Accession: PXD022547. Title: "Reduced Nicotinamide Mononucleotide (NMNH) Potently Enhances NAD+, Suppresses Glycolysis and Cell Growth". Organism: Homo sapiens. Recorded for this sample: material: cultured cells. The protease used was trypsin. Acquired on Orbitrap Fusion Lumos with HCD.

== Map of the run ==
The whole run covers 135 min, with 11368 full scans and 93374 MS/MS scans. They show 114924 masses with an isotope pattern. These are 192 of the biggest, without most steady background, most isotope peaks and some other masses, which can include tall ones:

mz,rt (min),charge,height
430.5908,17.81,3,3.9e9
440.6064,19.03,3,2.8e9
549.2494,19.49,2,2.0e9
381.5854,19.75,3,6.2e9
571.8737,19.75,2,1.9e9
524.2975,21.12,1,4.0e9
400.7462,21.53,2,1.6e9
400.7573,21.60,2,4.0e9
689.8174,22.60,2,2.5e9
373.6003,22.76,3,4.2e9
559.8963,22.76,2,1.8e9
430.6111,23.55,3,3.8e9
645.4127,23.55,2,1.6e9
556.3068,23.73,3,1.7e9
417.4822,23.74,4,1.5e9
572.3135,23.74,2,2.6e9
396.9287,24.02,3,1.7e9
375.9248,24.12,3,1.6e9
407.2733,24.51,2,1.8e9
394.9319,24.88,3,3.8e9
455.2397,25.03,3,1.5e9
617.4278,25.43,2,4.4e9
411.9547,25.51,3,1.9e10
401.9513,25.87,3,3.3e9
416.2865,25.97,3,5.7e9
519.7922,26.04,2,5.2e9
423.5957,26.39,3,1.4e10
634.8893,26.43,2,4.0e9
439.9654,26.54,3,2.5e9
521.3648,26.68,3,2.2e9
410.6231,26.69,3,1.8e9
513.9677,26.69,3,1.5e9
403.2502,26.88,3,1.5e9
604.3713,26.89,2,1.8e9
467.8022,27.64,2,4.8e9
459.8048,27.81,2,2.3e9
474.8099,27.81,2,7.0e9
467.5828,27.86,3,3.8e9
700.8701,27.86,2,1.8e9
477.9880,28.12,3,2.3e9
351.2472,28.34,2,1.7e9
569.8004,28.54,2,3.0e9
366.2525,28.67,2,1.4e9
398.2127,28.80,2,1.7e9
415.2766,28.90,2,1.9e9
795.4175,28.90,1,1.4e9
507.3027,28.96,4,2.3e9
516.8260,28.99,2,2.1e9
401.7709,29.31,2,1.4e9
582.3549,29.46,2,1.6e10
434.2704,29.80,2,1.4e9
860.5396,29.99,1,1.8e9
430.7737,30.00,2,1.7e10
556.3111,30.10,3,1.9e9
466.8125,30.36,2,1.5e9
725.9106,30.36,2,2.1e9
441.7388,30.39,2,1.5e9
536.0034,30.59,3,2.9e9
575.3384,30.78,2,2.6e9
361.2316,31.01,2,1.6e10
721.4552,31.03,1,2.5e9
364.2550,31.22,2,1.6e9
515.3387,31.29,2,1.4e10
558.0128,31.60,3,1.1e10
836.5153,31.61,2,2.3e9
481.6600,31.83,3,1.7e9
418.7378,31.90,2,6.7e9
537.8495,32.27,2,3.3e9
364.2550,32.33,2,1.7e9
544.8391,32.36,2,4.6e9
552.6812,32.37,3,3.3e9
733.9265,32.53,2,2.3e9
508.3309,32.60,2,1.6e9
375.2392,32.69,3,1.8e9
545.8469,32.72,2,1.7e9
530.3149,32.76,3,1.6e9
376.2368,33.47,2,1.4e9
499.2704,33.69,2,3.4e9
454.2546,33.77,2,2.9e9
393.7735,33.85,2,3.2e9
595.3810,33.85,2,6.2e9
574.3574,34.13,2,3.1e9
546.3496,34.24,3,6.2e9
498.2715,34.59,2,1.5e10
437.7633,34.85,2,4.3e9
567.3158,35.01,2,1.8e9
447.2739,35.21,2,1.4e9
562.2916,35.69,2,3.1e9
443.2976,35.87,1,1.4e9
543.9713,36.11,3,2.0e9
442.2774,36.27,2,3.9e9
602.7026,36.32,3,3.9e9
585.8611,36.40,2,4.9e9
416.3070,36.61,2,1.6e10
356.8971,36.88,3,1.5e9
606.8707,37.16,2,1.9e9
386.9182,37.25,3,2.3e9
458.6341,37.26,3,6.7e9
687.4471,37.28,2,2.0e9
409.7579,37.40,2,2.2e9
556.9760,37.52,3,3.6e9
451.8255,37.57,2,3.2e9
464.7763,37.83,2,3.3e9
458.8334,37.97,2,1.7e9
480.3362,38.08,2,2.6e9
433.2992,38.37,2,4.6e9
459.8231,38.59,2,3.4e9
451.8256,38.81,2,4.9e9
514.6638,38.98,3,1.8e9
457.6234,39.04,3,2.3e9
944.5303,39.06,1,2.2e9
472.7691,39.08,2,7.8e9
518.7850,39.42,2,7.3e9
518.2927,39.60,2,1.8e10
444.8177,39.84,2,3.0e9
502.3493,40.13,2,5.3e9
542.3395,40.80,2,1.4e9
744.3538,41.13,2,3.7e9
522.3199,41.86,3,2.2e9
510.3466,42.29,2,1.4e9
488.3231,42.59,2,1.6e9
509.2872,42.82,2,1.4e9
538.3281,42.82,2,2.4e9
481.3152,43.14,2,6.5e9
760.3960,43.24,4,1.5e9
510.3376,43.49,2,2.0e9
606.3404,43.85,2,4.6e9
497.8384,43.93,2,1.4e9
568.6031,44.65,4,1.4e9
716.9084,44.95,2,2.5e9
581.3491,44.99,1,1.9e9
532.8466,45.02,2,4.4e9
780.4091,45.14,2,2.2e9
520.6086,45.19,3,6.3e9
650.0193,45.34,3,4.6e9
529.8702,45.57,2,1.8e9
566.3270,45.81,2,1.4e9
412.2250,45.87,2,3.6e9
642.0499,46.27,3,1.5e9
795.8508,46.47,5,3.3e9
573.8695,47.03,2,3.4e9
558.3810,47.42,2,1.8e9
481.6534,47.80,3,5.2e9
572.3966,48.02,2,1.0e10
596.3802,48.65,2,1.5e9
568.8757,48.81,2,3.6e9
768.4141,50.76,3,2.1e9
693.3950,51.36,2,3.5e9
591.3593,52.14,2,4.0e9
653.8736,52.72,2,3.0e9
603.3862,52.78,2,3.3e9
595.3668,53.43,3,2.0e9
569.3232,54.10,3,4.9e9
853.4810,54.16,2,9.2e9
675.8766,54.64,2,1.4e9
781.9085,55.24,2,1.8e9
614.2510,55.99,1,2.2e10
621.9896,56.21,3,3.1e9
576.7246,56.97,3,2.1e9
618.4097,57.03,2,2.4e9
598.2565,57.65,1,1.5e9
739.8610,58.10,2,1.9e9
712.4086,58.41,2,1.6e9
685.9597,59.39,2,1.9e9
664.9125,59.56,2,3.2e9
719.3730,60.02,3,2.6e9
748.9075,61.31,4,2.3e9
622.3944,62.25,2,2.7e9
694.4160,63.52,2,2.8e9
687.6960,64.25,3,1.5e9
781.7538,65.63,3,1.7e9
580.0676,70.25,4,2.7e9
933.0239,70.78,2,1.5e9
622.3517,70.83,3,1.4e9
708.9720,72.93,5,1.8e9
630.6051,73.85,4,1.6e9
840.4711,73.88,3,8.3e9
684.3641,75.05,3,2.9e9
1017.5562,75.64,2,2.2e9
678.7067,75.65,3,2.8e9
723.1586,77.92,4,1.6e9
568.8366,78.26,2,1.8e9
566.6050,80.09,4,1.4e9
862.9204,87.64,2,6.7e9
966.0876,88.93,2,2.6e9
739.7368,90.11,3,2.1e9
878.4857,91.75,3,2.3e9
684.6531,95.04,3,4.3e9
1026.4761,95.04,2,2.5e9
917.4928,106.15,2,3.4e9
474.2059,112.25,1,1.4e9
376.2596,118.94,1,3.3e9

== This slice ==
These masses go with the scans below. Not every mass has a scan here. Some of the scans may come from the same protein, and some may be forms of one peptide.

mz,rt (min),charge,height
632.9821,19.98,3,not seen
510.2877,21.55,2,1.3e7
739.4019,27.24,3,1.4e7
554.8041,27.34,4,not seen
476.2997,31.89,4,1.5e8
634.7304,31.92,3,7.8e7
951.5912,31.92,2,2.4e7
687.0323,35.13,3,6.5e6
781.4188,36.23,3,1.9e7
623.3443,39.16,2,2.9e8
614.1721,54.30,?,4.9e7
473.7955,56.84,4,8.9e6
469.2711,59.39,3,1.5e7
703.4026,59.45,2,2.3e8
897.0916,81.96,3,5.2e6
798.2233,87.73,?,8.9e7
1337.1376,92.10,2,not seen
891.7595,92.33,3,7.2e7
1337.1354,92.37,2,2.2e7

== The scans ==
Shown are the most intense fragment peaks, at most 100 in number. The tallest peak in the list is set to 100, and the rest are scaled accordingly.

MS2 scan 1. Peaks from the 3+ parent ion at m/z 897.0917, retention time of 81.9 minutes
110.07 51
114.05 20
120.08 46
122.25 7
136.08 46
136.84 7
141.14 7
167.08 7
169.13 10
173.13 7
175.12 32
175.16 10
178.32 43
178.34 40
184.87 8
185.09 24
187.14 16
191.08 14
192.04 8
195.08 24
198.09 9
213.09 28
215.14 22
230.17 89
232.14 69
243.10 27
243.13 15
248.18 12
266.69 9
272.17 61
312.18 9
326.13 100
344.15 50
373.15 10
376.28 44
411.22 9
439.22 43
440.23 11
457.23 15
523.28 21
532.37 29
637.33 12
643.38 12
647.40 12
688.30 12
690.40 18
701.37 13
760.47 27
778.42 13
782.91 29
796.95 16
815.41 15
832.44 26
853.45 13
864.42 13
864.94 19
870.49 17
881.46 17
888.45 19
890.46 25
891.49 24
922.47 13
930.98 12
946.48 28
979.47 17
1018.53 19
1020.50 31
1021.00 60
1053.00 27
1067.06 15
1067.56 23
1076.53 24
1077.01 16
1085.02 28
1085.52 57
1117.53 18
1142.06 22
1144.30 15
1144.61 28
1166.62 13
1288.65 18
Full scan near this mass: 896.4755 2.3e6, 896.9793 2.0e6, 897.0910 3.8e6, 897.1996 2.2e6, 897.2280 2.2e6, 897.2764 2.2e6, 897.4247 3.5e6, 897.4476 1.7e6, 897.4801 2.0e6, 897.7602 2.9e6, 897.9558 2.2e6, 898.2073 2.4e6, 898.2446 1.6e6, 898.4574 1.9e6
Best hit: [Acetyl]-AETLEFNDVYQEVK[TMT6plex]GSM[Oxidation]NDGR, probability 0.90
Labelled peaks:
114.05  b1
120.08  imm(F)
136.08  imm(Y)
175.12  y1
230.17  cleaved tag
232.14  y2
243.10  b2
326.13  b3-H2O
344.15  b3
439.22  b4-H2O
457.23  b4
688.30  y7-CH4SO
832.44  y13-CH4SO(2+)
864.42  y13(2+)

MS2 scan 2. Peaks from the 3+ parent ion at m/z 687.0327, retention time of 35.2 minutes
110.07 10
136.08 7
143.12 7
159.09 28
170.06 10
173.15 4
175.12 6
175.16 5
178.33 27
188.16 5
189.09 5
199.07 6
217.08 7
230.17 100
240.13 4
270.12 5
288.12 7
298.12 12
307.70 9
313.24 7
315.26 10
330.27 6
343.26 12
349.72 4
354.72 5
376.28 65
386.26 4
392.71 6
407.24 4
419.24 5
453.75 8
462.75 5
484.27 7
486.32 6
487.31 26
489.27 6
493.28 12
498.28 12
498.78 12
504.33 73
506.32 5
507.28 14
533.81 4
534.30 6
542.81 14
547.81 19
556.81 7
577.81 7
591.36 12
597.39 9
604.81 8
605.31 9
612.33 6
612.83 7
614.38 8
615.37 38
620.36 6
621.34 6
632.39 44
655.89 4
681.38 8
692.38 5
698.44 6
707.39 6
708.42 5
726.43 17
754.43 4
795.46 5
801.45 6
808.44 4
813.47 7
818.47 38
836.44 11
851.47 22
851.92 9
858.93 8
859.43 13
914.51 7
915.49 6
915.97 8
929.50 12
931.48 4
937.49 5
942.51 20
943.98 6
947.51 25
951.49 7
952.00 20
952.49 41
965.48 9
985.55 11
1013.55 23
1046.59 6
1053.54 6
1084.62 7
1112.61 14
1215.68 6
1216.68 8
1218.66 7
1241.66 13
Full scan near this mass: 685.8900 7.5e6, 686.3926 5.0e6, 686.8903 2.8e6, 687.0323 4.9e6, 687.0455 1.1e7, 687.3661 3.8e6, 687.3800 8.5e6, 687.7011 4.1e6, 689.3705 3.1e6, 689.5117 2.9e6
Best hit: [TMT6plex]-LYNSEESRPYTNK[TMT6plex], probability 0.99
Labelled peaks:
136.08  imm(Y)
230.17  cleaved tag
315.26  a1
343.26  b1
376.28  y1
506.32  b2
547.81  y7(2+)
591.36  y3
604.81  b8(2+)
605.31  b8(2+)+i
612.33  y8(2+)
612.83  y8(2+)+i
620.36  b3
707.39  b4
754.43  y4
808.44  a5
836.44  b5
851.47  y5
858.93  y12(2+)
859.43  y12(2+)+i
965.48  b6

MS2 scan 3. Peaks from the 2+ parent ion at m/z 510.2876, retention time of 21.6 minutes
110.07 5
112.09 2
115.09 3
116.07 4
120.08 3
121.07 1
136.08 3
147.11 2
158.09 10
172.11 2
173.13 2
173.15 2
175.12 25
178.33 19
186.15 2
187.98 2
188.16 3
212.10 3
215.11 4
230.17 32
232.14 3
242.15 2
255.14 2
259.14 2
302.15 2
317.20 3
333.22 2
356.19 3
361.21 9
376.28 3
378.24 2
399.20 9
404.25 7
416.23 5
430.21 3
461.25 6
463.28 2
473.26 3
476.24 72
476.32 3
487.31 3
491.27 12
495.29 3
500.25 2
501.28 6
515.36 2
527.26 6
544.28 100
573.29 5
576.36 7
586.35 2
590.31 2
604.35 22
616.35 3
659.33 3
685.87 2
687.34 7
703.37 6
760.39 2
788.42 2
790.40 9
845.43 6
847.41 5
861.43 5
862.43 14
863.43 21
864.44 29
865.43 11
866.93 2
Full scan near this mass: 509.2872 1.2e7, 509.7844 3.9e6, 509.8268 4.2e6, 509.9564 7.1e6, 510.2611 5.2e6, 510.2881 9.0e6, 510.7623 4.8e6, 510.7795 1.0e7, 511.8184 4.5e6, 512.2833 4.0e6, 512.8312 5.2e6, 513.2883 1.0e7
Best hit: [TMT6plex]-SSSLPSGR, probability 0.98
Labelled peaks:
112.09  imm(R-NH3)
158.09  y1-NH3
175.12  y1
215.11  y2-NH3
230.17  cleaved tag
232.14  y2
302.15  y3-NH3
317.20  b1
399.20  y4-NH3
416.23  y4
463.28  a3
473.26  b3-H2O
491.27  b3
501.28  precursor-H2O(2+)
576.36  a4
586.35  b4-H2O
604.35  b4
616.35  y6
703.37  y7
788.42  b6

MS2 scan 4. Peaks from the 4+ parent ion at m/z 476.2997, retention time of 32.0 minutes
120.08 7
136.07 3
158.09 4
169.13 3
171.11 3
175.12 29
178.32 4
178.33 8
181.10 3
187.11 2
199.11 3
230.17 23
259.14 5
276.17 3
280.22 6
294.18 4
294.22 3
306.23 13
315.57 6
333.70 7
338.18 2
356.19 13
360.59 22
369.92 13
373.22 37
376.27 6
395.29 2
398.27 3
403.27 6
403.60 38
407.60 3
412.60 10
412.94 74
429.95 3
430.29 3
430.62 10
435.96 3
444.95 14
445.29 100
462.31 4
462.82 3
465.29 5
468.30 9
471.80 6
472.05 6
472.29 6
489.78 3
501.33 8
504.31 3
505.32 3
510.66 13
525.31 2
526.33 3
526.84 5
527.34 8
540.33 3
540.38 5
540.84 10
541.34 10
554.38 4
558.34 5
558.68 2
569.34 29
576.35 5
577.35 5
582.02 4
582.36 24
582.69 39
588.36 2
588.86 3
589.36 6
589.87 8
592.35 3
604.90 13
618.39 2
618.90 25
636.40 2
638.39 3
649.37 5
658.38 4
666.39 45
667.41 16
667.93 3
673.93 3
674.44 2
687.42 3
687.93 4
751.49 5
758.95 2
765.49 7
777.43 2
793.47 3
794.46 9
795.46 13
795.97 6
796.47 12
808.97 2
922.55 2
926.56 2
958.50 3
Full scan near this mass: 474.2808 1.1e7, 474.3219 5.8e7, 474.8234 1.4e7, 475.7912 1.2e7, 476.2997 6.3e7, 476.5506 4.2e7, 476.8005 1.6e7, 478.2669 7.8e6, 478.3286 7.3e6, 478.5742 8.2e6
Best hit: [TMT6plex]-K[TMT6plex]K[TMT6plex]YEPPVPTR, probability 0.99
Labelled peaks:
136.07  imm(Y)
158.09  y1-NH3
171.11  internal-PT-CO
175.12  y1
181.10  internal-PT-H2O
187.11  y3(2+)
199.11  internal-PT
230.17  cleaved tag
259.14  y2-NH3
276.17  y2
294.18  internal-PPV
294.22  b1(2+)
315.57  b2(3+)
333.70  y6(2+)
356.19  y3-NH3
369.92  b3(3+)
373.22  y3
412.94  b4(3+)
445.29  b5(3+)
471.80  precursor-H2O(4+)
472.05  precursor-NH3(4+)
472.29  y4
510.66  b7(3+)
554.38  b3(2+)
569.34  y5
618.90  b4(2+)
649.37  y6-NH3
658.38  y9(2+)
666.39  y6
765.49  b7(2+)
777.43  y7-H2O
958.50  y8

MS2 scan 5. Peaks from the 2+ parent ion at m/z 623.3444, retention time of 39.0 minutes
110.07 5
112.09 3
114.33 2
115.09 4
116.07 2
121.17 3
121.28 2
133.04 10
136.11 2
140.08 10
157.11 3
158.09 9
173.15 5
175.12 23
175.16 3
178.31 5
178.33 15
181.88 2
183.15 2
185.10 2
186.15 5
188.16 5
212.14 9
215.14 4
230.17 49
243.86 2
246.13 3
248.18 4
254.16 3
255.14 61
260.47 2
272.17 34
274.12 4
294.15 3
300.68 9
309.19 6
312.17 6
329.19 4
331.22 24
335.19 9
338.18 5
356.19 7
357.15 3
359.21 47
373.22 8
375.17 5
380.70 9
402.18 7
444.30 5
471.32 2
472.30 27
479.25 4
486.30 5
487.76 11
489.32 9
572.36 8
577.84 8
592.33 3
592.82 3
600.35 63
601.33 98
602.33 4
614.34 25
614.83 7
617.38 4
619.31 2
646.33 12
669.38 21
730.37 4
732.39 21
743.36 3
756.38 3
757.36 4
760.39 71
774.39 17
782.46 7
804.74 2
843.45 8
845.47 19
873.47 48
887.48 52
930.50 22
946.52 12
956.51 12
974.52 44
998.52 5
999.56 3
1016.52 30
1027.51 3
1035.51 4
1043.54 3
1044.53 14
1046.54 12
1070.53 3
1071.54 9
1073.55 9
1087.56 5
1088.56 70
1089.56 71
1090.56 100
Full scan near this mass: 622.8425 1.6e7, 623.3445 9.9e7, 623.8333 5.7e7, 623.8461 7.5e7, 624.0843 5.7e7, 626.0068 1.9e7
Best hit: [TMT6plex]-ELQC[Carbamidomethyl]LTPR, probability 0.99
Labelled peaks:
112.09  imm(R-NH3)
133.04  imm(C(cam))
157.11  y1-H2O
158.09  y1-NH3
175.12  y1
215.14  internal-LT
230.17  cleaved tag
246.13  internal-C[Carbamidomethyl]L-CO
254.16  y2-H2O
255.14  y2-NH3
272.17  y2
274.12  internal-C[Carbamidomethyl]L
331.22  a1
356.19  y3-NH3
359.21  b1
373.22  y3
375.17  internal-C[Carbamidomethyl]LT
402.18  internal-LQC[Carbamidomethyl]
444.30  a2
472.30  b2
486.30  y4
572.36  a3
600.35  b3
614.34  precursor-H2O(2+)
614.83  precursor-NH3(2+)
646.33  y5
732.39  a4
743.36  b4-NH3
756.38  y6-H2O
757.36  y6-NH3
760.39  b4
774.39  y6
845.47  a5
873.47  b5
887.48  y7
946.52  a6
956.51  b6-H2O
974.52  b6

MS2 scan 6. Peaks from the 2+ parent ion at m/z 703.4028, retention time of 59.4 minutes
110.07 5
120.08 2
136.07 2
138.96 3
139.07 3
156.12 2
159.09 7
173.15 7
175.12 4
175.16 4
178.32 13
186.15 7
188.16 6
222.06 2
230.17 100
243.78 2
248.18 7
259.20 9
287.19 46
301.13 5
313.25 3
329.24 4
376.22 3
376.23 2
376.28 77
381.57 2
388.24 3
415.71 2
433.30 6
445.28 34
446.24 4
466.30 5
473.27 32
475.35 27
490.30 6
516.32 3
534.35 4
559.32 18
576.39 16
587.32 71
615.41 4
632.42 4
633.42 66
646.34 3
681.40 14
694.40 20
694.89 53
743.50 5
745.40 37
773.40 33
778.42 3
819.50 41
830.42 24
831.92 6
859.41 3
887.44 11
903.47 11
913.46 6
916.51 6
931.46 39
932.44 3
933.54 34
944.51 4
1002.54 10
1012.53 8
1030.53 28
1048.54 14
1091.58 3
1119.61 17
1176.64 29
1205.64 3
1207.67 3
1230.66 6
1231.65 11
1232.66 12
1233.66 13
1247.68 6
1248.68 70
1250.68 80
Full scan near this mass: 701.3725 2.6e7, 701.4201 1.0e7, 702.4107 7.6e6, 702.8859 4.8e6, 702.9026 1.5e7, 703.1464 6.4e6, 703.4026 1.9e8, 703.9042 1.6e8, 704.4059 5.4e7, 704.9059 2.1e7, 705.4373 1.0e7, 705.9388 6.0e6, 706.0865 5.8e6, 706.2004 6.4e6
Best hit: [TMT6plex]-GWNWGTVK[TMT6plex], probability 0.99
Labelled peaks:
159.09  imm(W)
230.17  cleaved tag
259.20  a1
287.19  b1
301.13  internal-WN
376.28  y1
445.28  a2
473.27  b2
475.35  y2
559.32  a3
576.39  y3
587.32  b3
615.41  y4-H2O
633.42  y4
694.40  precursor-H2O(2+)
694.89  precursor-NH3(2+)
745.40  a4
773.40  b4
819.50  y5
830.42  b5
903.47  a6
913.46  b6-H2O
916.51  y6-NH3
931.46  b6
933.54  y6
1002.54  a7
1012.53  b7-H2O
1030.53  b7
1119.61  y7

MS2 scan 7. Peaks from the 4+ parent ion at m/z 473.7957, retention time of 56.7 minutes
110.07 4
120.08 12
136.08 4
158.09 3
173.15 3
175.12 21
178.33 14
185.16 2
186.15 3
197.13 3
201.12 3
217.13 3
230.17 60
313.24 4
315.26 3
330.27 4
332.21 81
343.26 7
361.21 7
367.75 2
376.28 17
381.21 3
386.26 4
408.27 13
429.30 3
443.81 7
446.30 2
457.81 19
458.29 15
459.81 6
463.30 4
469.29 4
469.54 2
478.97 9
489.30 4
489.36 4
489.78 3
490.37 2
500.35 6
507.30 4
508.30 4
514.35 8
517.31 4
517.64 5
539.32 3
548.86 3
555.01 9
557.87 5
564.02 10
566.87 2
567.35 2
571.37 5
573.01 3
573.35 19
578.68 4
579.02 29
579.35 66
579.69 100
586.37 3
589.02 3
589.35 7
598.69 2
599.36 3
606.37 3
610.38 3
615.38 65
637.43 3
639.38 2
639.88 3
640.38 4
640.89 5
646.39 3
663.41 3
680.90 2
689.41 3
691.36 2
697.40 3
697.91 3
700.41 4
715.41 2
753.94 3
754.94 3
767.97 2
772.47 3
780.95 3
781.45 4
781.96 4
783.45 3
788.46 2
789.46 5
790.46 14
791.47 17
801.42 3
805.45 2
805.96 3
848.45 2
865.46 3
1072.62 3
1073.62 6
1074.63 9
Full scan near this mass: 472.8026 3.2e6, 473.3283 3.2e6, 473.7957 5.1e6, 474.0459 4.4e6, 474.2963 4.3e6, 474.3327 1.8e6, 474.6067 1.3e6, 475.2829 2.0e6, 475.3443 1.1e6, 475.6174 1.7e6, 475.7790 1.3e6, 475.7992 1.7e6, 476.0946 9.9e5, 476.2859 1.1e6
Best hit: [TMT6plex]-LDK[TMT6plex]VLSDMK[TMT6plex]R, probability 0.99
Labelled peaks:
158.09  y1-NH3
175.12  y1
230.17  cleaved tag
315.26  a1
332.21  y3(2+)
343.26  b1
381.21  y4-NH3(2+)
408.27  b3(2+)
457.81  b4(2+)
458.29  b2
469.29  precursor-H2O(4+)
469.54  precursor-NH3(4+)
478.97  y8(3+)
489.78  y6(2+)
514.35  b5(2+)
517.31  y9(3+)
517.64  y9(3+)+i
539.32  y7(2+)
548.86  b6-H2O(2+)
557.87  b6(2+)
573.35  b9(3+)
606.37  b7-H2O(2+)
615.38  b7(2+)
646.39  y3-NH3
680.90  b8(2+)
691.36  internal-SDMK[TMT6plex]
848.45  y5-NH3

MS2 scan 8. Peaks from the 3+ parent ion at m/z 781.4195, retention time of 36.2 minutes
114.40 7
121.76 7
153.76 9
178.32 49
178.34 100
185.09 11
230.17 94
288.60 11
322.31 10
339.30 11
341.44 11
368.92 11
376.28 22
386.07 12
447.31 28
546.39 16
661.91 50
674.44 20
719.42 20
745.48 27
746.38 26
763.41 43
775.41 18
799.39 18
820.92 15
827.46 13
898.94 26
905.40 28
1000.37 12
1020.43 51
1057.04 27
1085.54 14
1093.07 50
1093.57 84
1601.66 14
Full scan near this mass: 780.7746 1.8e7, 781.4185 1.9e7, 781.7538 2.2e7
Best hit: [TMT6plex]-SNEETDDYGK[TMT6plex]AQVAK[TMT6plex], probability 0.99
Labelled peaks:
230.17  cleaved tag
376.28  y1
447.31  y2
546.39  y3
661.91  y8(2+)
674.44  y4
719.42  y9(2+)
745.48  y5
775.41  precursor-H2O(3+)
799.39  b10(2+)
827.46  y11(2+)
898.94  b12(2+)
905.40  b6
1020.43  b7

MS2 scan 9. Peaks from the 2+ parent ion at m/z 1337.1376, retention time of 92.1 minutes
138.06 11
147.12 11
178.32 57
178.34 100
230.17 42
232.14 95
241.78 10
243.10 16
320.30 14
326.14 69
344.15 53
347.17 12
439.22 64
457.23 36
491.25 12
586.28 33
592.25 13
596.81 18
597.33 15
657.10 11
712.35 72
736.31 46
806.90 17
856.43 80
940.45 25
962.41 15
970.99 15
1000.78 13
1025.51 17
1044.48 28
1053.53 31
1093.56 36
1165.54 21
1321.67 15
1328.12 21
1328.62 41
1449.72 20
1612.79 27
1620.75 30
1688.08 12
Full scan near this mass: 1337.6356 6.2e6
Relative to scan 1, the neutral mass is about 15.99 Da lighter. Recurring here: that scan's b2, b3, b4 and y2. Moved by the same mass, divided by the ion's charge: that scan's y13(2+) to 856.43.
Best hit: [Acetyl]-AETLEFNDVYQEVK[TMT6plex]GSMNDGR, probability 0.99
Labelled peaks:
230.17  cleaved tag
232.14  y2
243.10  b2
326.14  b3-H2O
344.15  b3
347.17  y3
439.22  b4-H2O
457.23  b4
491.25  internal-TLEF
586.28  b5
592.25  y5
736.31  y7
806.90  y12(2+)
856.43  y13(2+)
962.41  b8
1093.56  y8
1321.67  y10
1328.12  precursor-H2O(2+)
1328.62  precursor-NH3(2+)
1449.72  y11
1612.79  y12

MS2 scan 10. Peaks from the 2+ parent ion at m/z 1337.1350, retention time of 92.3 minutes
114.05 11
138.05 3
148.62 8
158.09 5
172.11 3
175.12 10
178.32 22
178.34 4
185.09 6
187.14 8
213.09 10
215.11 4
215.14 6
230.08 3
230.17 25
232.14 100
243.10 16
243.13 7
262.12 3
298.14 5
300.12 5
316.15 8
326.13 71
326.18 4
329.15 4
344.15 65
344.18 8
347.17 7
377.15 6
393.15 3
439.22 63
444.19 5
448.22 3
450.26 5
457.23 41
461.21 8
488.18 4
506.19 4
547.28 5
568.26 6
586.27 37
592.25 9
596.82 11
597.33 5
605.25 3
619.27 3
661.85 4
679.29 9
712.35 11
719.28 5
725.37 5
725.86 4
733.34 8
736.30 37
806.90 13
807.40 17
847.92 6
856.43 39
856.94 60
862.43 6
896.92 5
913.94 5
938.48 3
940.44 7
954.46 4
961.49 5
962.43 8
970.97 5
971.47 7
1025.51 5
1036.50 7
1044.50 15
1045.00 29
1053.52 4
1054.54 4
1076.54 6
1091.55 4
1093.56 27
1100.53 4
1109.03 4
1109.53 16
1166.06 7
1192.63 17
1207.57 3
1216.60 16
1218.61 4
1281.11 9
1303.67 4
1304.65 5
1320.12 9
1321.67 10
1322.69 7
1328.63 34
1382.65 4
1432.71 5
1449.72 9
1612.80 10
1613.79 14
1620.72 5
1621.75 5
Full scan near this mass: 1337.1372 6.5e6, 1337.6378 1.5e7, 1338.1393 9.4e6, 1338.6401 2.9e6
Same precursor as scan 9 and at about the same time. The peaks in common include scan 9's y5, y7, y8, y10, y11, y12, y12(2+) and y13(2+).
Best hit: [Acetyl]-AETLEFNDVYQEVK[TMT6plex]GSMNDGR, probability 0.99
Labelled peaks:
114.05  b1
158.09  y1-NH3
175.12  y1
187.14  internal-TL-CO
215.11  y2-NH3
215.14  internal-TL
230.08  internal-ND
230.17  cleaved tag
232.14  y2
243.10  b2
243.13  internal-LE
262.12  internal-FN
316.15  a3
326.13  b3-H2O
329.15  internal-NDV
344.15  b3
344.18  internal-ETL
347.17  y3
377.15  internal-FND
439.22  b4-H2O
444.19  y4-NH3
457.23  b4
461.21  y4
506.19  internal-EFND
568.26  b5-H2O
586.27  b5
592.25  y5
679.29  y6
719.28  y7-NH3
725.37  y11(2+)
733.34  b6
736.30  y7
806.90  y12(2+)
807.40  y12(2+)+i
847.92  y13-NH3(2+)
856.43  y13(2+)
856.94  y13(2+)+i
913.94  y14(2+)
970.97  y15(2+)
971.47  y15(2+)+i
1044.50  y16(2+)
1045.00  y16(2+)+i
1076.54  y8-NH3
1093.56  y8
1109.03  y17(2+)
1192.63  y9
1207.57  y19-NH3(2+)
1303.67  y10-H2O
1304.65  y10-NH3
1321.67  y10
1328.63  precursor-NH3(2+)
1432.71  y11-NH3
1449.72  y11
1612.80  y12
1613.79  y12+i

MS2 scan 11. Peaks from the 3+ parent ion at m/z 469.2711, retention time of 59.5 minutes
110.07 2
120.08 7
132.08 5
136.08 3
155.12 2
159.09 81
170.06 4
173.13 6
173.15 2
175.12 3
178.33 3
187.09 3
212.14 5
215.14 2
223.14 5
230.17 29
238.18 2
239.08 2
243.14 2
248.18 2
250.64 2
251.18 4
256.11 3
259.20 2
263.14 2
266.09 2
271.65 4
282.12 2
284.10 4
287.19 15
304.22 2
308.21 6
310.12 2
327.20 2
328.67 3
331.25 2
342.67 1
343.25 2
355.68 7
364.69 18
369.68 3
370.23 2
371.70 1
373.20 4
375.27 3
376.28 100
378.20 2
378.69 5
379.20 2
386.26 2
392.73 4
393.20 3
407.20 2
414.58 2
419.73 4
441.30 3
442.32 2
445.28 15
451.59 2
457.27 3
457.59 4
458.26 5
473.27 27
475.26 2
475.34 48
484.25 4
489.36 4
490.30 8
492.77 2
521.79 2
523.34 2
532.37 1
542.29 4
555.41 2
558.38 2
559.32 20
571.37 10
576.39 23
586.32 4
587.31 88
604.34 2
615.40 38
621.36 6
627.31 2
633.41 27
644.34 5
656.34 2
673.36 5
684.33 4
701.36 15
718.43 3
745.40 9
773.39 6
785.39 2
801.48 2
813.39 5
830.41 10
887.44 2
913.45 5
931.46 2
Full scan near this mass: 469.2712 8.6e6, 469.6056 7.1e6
The same neutral mass as scan 6, at another charge and at about the same time. Shared peaks include scan 6's b3, b4, b5, b6, y1, y2, y3 and y4.
Best hit: [TMT6plex]-GWNWGTVK[TMT6plex], probability 0.99
Labelled peaks:
159.09  imm(W)
230.17  cleaved tag
238.18  y2(2+)
259.20  a1
287.19  b1
308.21  y4-H2O(2+)
376.28  y1
445.28  a2
473.27  b2
475.34  y2
558.38  y3-H2O
559.32  a3
576.39  y3
587.31  b3
615.40  y4-H2O
633.41  y4
745.40  a4
773.39  b4
801.48  y5-H2O
813.39  b5-NH3
830.41  b5
913.45  b6-H2O
931.46  b6

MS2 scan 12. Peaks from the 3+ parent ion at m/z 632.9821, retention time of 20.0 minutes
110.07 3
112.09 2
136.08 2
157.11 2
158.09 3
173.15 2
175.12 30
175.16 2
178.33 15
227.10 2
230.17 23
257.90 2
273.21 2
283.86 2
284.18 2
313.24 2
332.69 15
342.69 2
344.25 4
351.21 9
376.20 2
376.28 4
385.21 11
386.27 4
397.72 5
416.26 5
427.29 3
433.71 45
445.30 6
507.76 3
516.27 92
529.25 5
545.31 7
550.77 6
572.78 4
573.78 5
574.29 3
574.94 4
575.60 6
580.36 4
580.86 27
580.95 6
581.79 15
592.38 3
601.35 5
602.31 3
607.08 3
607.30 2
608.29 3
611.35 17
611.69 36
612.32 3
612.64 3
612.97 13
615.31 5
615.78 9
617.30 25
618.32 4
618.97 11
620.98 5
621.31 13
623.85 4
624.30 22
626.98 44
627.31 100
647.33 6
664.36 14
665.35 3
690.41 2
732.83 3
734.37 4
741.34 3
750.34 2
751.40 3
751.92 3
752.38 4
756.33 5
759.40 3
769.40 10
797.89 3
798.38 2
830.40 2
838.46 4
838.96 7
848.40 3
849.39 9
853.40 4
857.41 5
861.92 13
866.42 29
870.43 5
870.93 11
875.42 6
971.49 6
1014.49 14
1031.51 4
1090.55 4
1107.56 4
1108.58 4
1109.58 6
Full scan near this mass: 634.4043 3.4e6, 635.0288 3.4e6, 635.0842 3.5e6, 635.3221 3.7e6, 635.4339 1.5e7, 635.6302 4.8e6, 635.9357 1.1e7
Best hit: [TMT6plex]-RYDSN[Deamidated]SGGEREIQR, probability 0.99
Labelled peaks:
112.09  imm(R-NH3)
136.08  imm(Y)
157.11  y1-H2O
158.09  y1-NH3
175.12  y1
230.17  cleaved tag
332.69  b3(2+)
342.69  y5-NH3(2+)
351.21  y5(2+)
376.20  b4(2+)
386.27  b1
416.26  y3
433.71  b5(2+)
507.76  y9-NH3(2+)
516.27  y9(2+)
545.31  y4
573.78  y10(2+)
608.29  y11-H2O(2+)
617.30  y11(2+)
626.98  precursor-H2O(3+)
627.31  precursor-NH3(3+)
647.33  b3-NH3
664.36  b3
732.83  b11-NH3(2+)
734.37  b4-NH3
741.34  b11(2+)
751.40  b4
756.33  y13(2+)
797.89  b12(2+)
848.40  b5-H2O
849.39  b5-NH3
853.40  b13-NH3(2+)
861.92  b13(2+)
866.42  b5
1014.49  y9-NH3
1031.51  y9

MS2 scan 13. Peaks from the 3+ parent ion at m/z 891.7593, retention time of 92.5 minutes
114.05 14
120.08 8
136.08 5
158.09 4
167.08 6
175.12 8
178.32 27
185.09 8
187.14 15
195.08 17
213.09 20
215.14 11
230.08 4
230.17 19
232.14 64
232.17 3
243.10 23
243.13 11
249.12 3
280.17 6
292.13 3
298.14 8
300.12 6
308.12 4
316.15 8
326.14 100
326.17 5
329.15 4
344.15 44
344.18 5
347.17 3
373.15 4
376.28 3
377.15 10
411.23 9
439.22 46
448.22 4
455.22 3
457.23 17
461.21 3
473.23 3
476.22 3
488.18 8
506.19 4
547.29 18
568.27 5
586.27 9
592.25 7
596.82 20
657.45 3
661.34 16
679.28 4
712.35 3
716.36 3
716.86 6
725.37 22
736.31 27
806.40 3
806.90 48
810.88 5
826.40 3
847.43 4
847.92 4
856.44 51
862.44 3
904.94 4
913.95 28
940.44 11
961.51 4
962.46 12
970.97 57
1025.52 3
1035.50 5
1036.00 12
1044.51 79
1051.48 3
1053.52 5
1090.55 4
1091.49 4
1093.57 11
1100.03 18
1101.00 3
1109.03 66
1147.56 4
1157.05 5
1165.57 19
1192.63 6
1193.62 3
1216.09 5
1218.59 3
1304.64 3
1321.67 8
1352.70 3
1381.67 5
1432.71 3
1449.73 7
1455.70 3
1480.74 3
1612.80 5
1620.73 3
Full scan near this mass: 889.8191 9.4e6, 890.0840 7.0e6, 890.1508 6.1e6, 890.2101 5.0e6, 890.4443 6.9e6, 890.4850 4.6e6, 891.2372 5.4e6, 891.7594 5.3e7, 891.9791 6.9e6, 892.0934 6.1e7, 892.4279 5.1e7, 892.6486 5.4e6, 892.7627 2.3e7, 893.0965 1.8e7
Same neutral mass as scan 10, at another charge and at about the same time. Shared peaks include that scan's y11(2+), y12, y12(2+), y13(2+), y14(2+), y15(2+), y16(2+) and y17(2+).
Best hit: [Acetyl]-AETLEFNDVYQEVK[TMT6plex]GSMNDGR, probability 0.99
Labelled peaks:
114.05  b1
120.08  imm(F)
136.08  imm(Y)
158.09  y1-NH3
175.12  y1
187.14  internal-TL-CO
215.14  internal-TL
230.08  internal-ND
230.17  cleaved tag
232.14  y2
243.10  b2
243.13  internal-LE
292.13  internal-YQ
316.15  a3
326.14  b3-H2O
326.17  internal-ETL-H2O
329.15  internal-NDV
344.15  b3
344.18  internal-ETL
347.17  y3
377.15  internal-FND
439.22  b4-H2O
457.23  b4
461.21  y4
476.22  internal-FNDV
506.19  internal-EFND
547.29  y8(2+)
568.27  b5-H2O
586.27  b5
592.25  y5
596.82  y9(2+)
661.34  y10(2+)
679.28  y6
716.36  y11-H2O(2+)
716.86  y11-NH3(2+)
725.37  y11(2+)
736.31  y7
806.90  y12(2+)
847.43  y13-H2O(2+)
847.92  y13-NH3(2+)
856.44  y13(2+)
904.94  y14-H2O(2+)
913.95  y14(2+)
962.46  y15-NH3(2+)
970.97  y15(2+)
1035.50  y16-H2O(2+)
1036.00  y16-NH3(2+)
1044.51  y16(2+)
1093.57  y8
1100.03  y17-H2O(2+)
1109.03  y17(2+)
1157.05  y18-NH3(2+)
1165.57  y18(2+)
1192.63  y9
1216.09  y19(2+)
1304.64  y10-NH3
1321.67  y10
1432.71  y11-NH3
1449.73  y11
1612.80  y12

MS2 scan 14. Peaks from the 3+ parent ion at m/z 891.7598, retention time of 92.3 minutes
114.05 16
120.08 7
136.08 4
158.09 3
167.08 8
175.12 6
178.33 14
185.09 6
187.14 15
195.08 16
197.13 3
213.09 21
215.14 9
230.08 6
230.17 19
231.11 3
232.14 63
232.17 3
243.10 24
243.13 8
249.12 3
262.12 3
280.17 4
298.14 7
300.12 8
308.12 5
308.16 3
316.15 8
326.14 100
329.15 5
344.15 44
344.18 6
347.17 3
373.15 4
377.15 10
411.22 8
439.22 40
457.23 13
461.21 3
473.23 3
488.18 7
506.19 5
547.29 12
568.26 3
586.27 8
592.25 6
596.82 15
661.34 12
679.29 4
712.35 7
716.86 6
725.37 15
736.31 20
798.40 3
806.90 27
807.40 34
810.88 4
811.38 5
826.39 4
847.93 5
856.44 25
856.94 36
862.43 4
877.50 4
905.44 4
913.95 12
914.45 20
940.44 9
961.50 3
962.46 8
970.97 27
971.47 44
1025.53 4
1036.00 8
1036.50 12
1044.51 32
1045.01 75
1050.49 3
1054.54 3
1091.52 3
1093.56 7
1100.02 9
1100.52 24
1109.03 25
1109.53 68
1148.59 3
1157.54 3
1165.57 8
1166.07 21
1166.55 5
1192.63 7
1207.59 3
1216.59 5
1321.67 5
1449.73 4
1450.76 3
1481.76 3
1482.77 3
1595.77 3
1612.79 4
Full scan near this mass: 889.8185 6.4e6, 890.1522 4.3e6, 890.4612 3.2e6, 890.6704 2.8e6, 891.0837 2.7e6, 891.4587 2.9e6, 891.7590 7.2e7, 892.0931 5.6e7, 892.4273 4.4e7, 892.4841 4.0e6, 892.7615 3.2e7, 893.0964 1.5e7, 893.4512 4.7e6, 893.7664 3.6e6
The same precursor as scan 13 and at about the same time. The peaks in common include scan 13's y12, y12(2+), y13(2+), y14(2+), y15(2+), y16(2+), y17(2+) and y18(2+).
Best hit: [Acetyl]-AETLEFNDVYQEVK[TMT6plex]GSMNDGR, probability 0.99
Labelled peaks:
114.05  b1
120.08  imm(F)
136.08  imm(Y)
158.09  y1-NH3
175.12  y1
187.14  internal-TL-CO
197.13  internal-TL-H2O
215.14  internal-TL
230.08  internal-ND
230.17  cleaved tag
232.14  y2
243.10  b2
243.13  internal-LE
262.12  internal-FN
316.15  a3
326.14  b3-H2O
329.15  internal-NDV
344.15  b3
344.18  internal-ETL
347.17  y3
377.15  internal-FND
439.22  b4-H2O
457.23  b4
461.21  y4
473.23  internal-ETLE
506.19  internal-EFND
547.29  y8(2+)
568.26  b5-H2O
586.27  b5
592.25  y5
596.82  y9(2+)
661.34  y10(2+)
679.29  y6
716.86  y11-NH3(2+)
725.37  y11(2+)
736.31  y7
798.40  y12-NH3(2+)
806.90  y12(2+)
807.40  y12(2+)+i
847.93  y13-NH3(2+)
856.44  y13(2+)
856.94  y13(2+)+i
905.44  y14-NH3(2+)
913.95  y14(2+)
914.45  y14(2+)+i
962.46  y15-NH3(2+)
970.97  y15(2+)
971.47  y15(2+)+i
1036.00  y16-NH3(2+)
1036.50  y16-NH3(2+)+i
1044.51  y16(2+)
1045.01  y16(2+)+i
1093.56  y8
1100.02  y17-H2O(2+)
1100.52  y17-NH3(2+)
1109.03  y17(2+)
1165.57  y18(2+)
1192.63  y9
1321.67  y10
1449.73  y11
1595.77  y12-NH3
1612.79  y12

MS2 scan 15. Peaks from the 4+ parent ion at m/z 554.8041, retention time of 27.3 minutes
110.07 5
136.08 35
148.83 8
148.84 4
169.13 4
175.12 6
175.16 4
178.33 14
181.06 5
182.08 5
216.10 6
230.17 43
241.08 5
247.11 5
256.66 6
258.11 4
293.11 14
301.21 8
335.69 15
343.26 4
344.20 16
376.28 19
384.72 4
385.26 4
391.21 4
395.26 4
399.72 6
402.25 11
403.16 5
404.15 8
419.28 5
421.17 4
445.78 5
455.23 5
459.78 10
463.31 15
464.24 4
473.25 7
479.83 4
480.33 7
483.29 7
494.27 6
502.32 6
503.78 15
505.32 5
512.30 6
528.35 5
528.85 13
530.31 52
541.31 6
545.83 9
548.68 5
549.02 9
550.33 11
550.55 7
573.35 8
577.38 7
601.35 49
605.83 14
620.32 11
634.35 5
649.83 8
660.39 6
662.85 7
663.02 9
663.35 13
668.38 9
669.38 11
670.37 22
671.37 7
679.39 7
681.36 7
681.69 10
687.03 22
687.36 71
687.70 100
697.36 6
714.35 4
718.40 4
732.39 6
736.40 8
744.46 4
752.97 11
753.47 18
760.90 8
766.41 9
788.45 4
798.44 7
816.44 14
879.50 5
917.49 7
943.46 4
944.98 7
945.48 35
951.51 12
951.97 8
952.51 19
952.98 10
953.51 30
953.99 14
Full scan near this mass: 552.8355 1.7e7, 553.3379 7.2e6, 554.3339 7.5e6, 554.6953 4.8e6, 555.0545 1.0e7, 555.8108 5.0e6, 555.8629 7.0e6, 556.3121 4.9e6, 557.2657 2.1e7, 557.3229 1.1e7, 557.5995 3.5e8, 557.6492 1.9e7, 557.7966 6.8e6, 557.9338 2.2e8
Best hit: [TMT6plex]-AMK[TMT6plex]EYEGGRGESSK[TMT6plex], probability 0.99
Labelled peaks:
136.08  imm(Y)
230.17  cleaved tag
301.21  b1
376.28  y1
395.26  b3(2+)
459.78  b4(2+)
463.31  y2
494.27  b9(3+)
503.78  y8(2+)
541.31  b5(2+)
550.33  y3
550.55  precursor-NH3(4+)
605.83  b6(2+)
634.35  b7(2+)
649.83  y10(2+)
662.85  b8(2+)
679.39  y4
714.35  y11(2+)
718.40  y5-H2O
732.39  b9-NH3(2+)
736.40  y5
760.90  b10-NH3(2+)

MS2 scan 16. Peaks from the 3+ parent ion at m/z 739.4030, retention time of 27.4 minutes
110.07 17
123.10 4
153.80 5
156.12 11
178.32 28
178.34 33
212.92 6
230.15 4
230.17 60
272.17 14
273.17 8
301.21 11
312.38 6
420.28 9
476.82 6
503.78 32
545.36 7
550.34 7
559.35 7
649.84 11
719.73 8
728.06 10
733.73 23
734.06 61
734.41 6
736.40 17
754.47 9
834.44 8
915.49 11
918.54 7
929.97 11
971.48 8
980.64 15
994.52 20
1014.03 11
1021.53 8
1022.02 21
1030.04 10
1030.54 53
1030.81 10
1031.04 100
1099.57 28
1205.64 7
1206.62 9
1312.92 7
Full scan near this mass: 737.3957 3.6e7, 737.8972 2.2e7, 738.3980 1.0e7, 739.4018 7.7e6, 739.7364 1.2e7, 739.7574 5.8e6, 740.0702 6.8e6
Same neutral mass as scan 15, in a different charge state and at about the same time. Recurring here: that scan's b1, y3, y5, y8(2+) and y10(2+).
Best hit: [TMT6plex]-AMK[TMT6plex]EYEGGRGESSK[TMT6plex], probability 0.90
Labelled peaks:
230.17  cleaved tag
301.21  b1
503.78  y8(2+)
550.34  y3
649.84  y10(2+)
733.73  precursor-NH3(3+)
736.40  y5
918.54  b4

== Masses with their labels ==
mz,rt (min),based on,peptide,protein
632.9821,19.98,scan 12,[TMT6plex]-RYDSN[Deamidated]SGGEREIQR,PSMC1
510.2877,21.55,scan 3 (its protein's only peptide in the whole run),[TMT6plex]-SSSLPSGR,ZNF592 (rests on one peptide)
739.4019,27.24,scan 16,[TMT6plex]-AMK[TMT6plex]EYEGGRGESSK[TMT6plex],SSRP1
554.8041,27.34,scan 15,[TMT6plex]-AMK[TMT6plex]EYEGGRGESSK[TMT6plex],SSRP1
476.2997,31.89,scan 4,[TMT6plex]-K[TMT6plex]K[TMT6plex]YEPPVPTR,PSMC1
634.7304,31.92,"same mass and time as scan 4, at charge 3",[TMT6plex]-K[TMT6plex]K[TMT6plex]YEPPVPTR,PSMC1
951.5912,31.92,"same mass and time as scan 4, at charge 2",[TMT6plex]-K[TMT6plex]K[TMT6plex]YEPPVPTR,PSMC1
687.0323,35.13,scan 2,[TMT6plex]-LYNSEESRPYTNK[TMT6plex],CDK12
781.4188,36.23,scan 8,[TMT6plex]-SNEETDDYGK[TMT6plex]AQVAK[TMT6plex],CDK12
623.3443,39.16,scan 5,[TMT6plex]-ELQC[Carbamidomethyl]LTPR,SSRP1
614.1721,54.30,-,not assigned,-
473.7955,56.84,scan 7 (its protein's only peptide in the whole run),[TMT6plex]-LDK[TMT6plex]VLSDMK[TMT6plex]R,PAGR1 (rests on one peptide)
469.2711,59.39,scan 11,[TMT6plex]-GWNWGTVK[TMT6plex],SSRP1
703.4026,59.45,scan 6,[TMT6plex]-GWNWGTVK[TMT6plex],SSRP1
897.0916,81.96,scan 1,[Acetyl]-AETLEFNDVYQEVK[TMT6plex]GSM[Oxidation]NDGR,SSRP1
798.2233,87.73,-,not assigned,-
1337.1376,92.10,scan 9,[Acetyl]-AETLEFNDVYQEVK[TMT6plex]GSMNDGR,SSRP1
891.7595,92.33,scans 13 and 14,[Acetyl]-AETLEFNDVYQEVK[TMT6plex]GSMNDGR,SSRP1
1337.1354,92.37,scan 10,[Acetyl]-AETLEFNDVYQEVK[TMT6plex]GSMNDGR,SSRP1

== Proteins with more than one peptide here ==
- Scans 1, 5, 6, 9, 10, 11, 13, 14, 15 and 16: 4 peptides of FACT complex subunit SSRP1 (SSRP1, Q08945). These scans cover residues 2-22, 106-113, 204-211 and 610-623 of its 709 residues.
- Scans 2 and 8: 2 peptides of Cyclin-dependent kinase 12 (CDK12, Q9NYV4). These scans cover residues 154-168 and 883-895 of its 1490 residues.
- Scans 4 and 12: 2 peptides of 26S proteasome regulatory subunit 4 (PSMC1, P62191). These scans cover residues 23-32 and 294-307 of its 440 residues.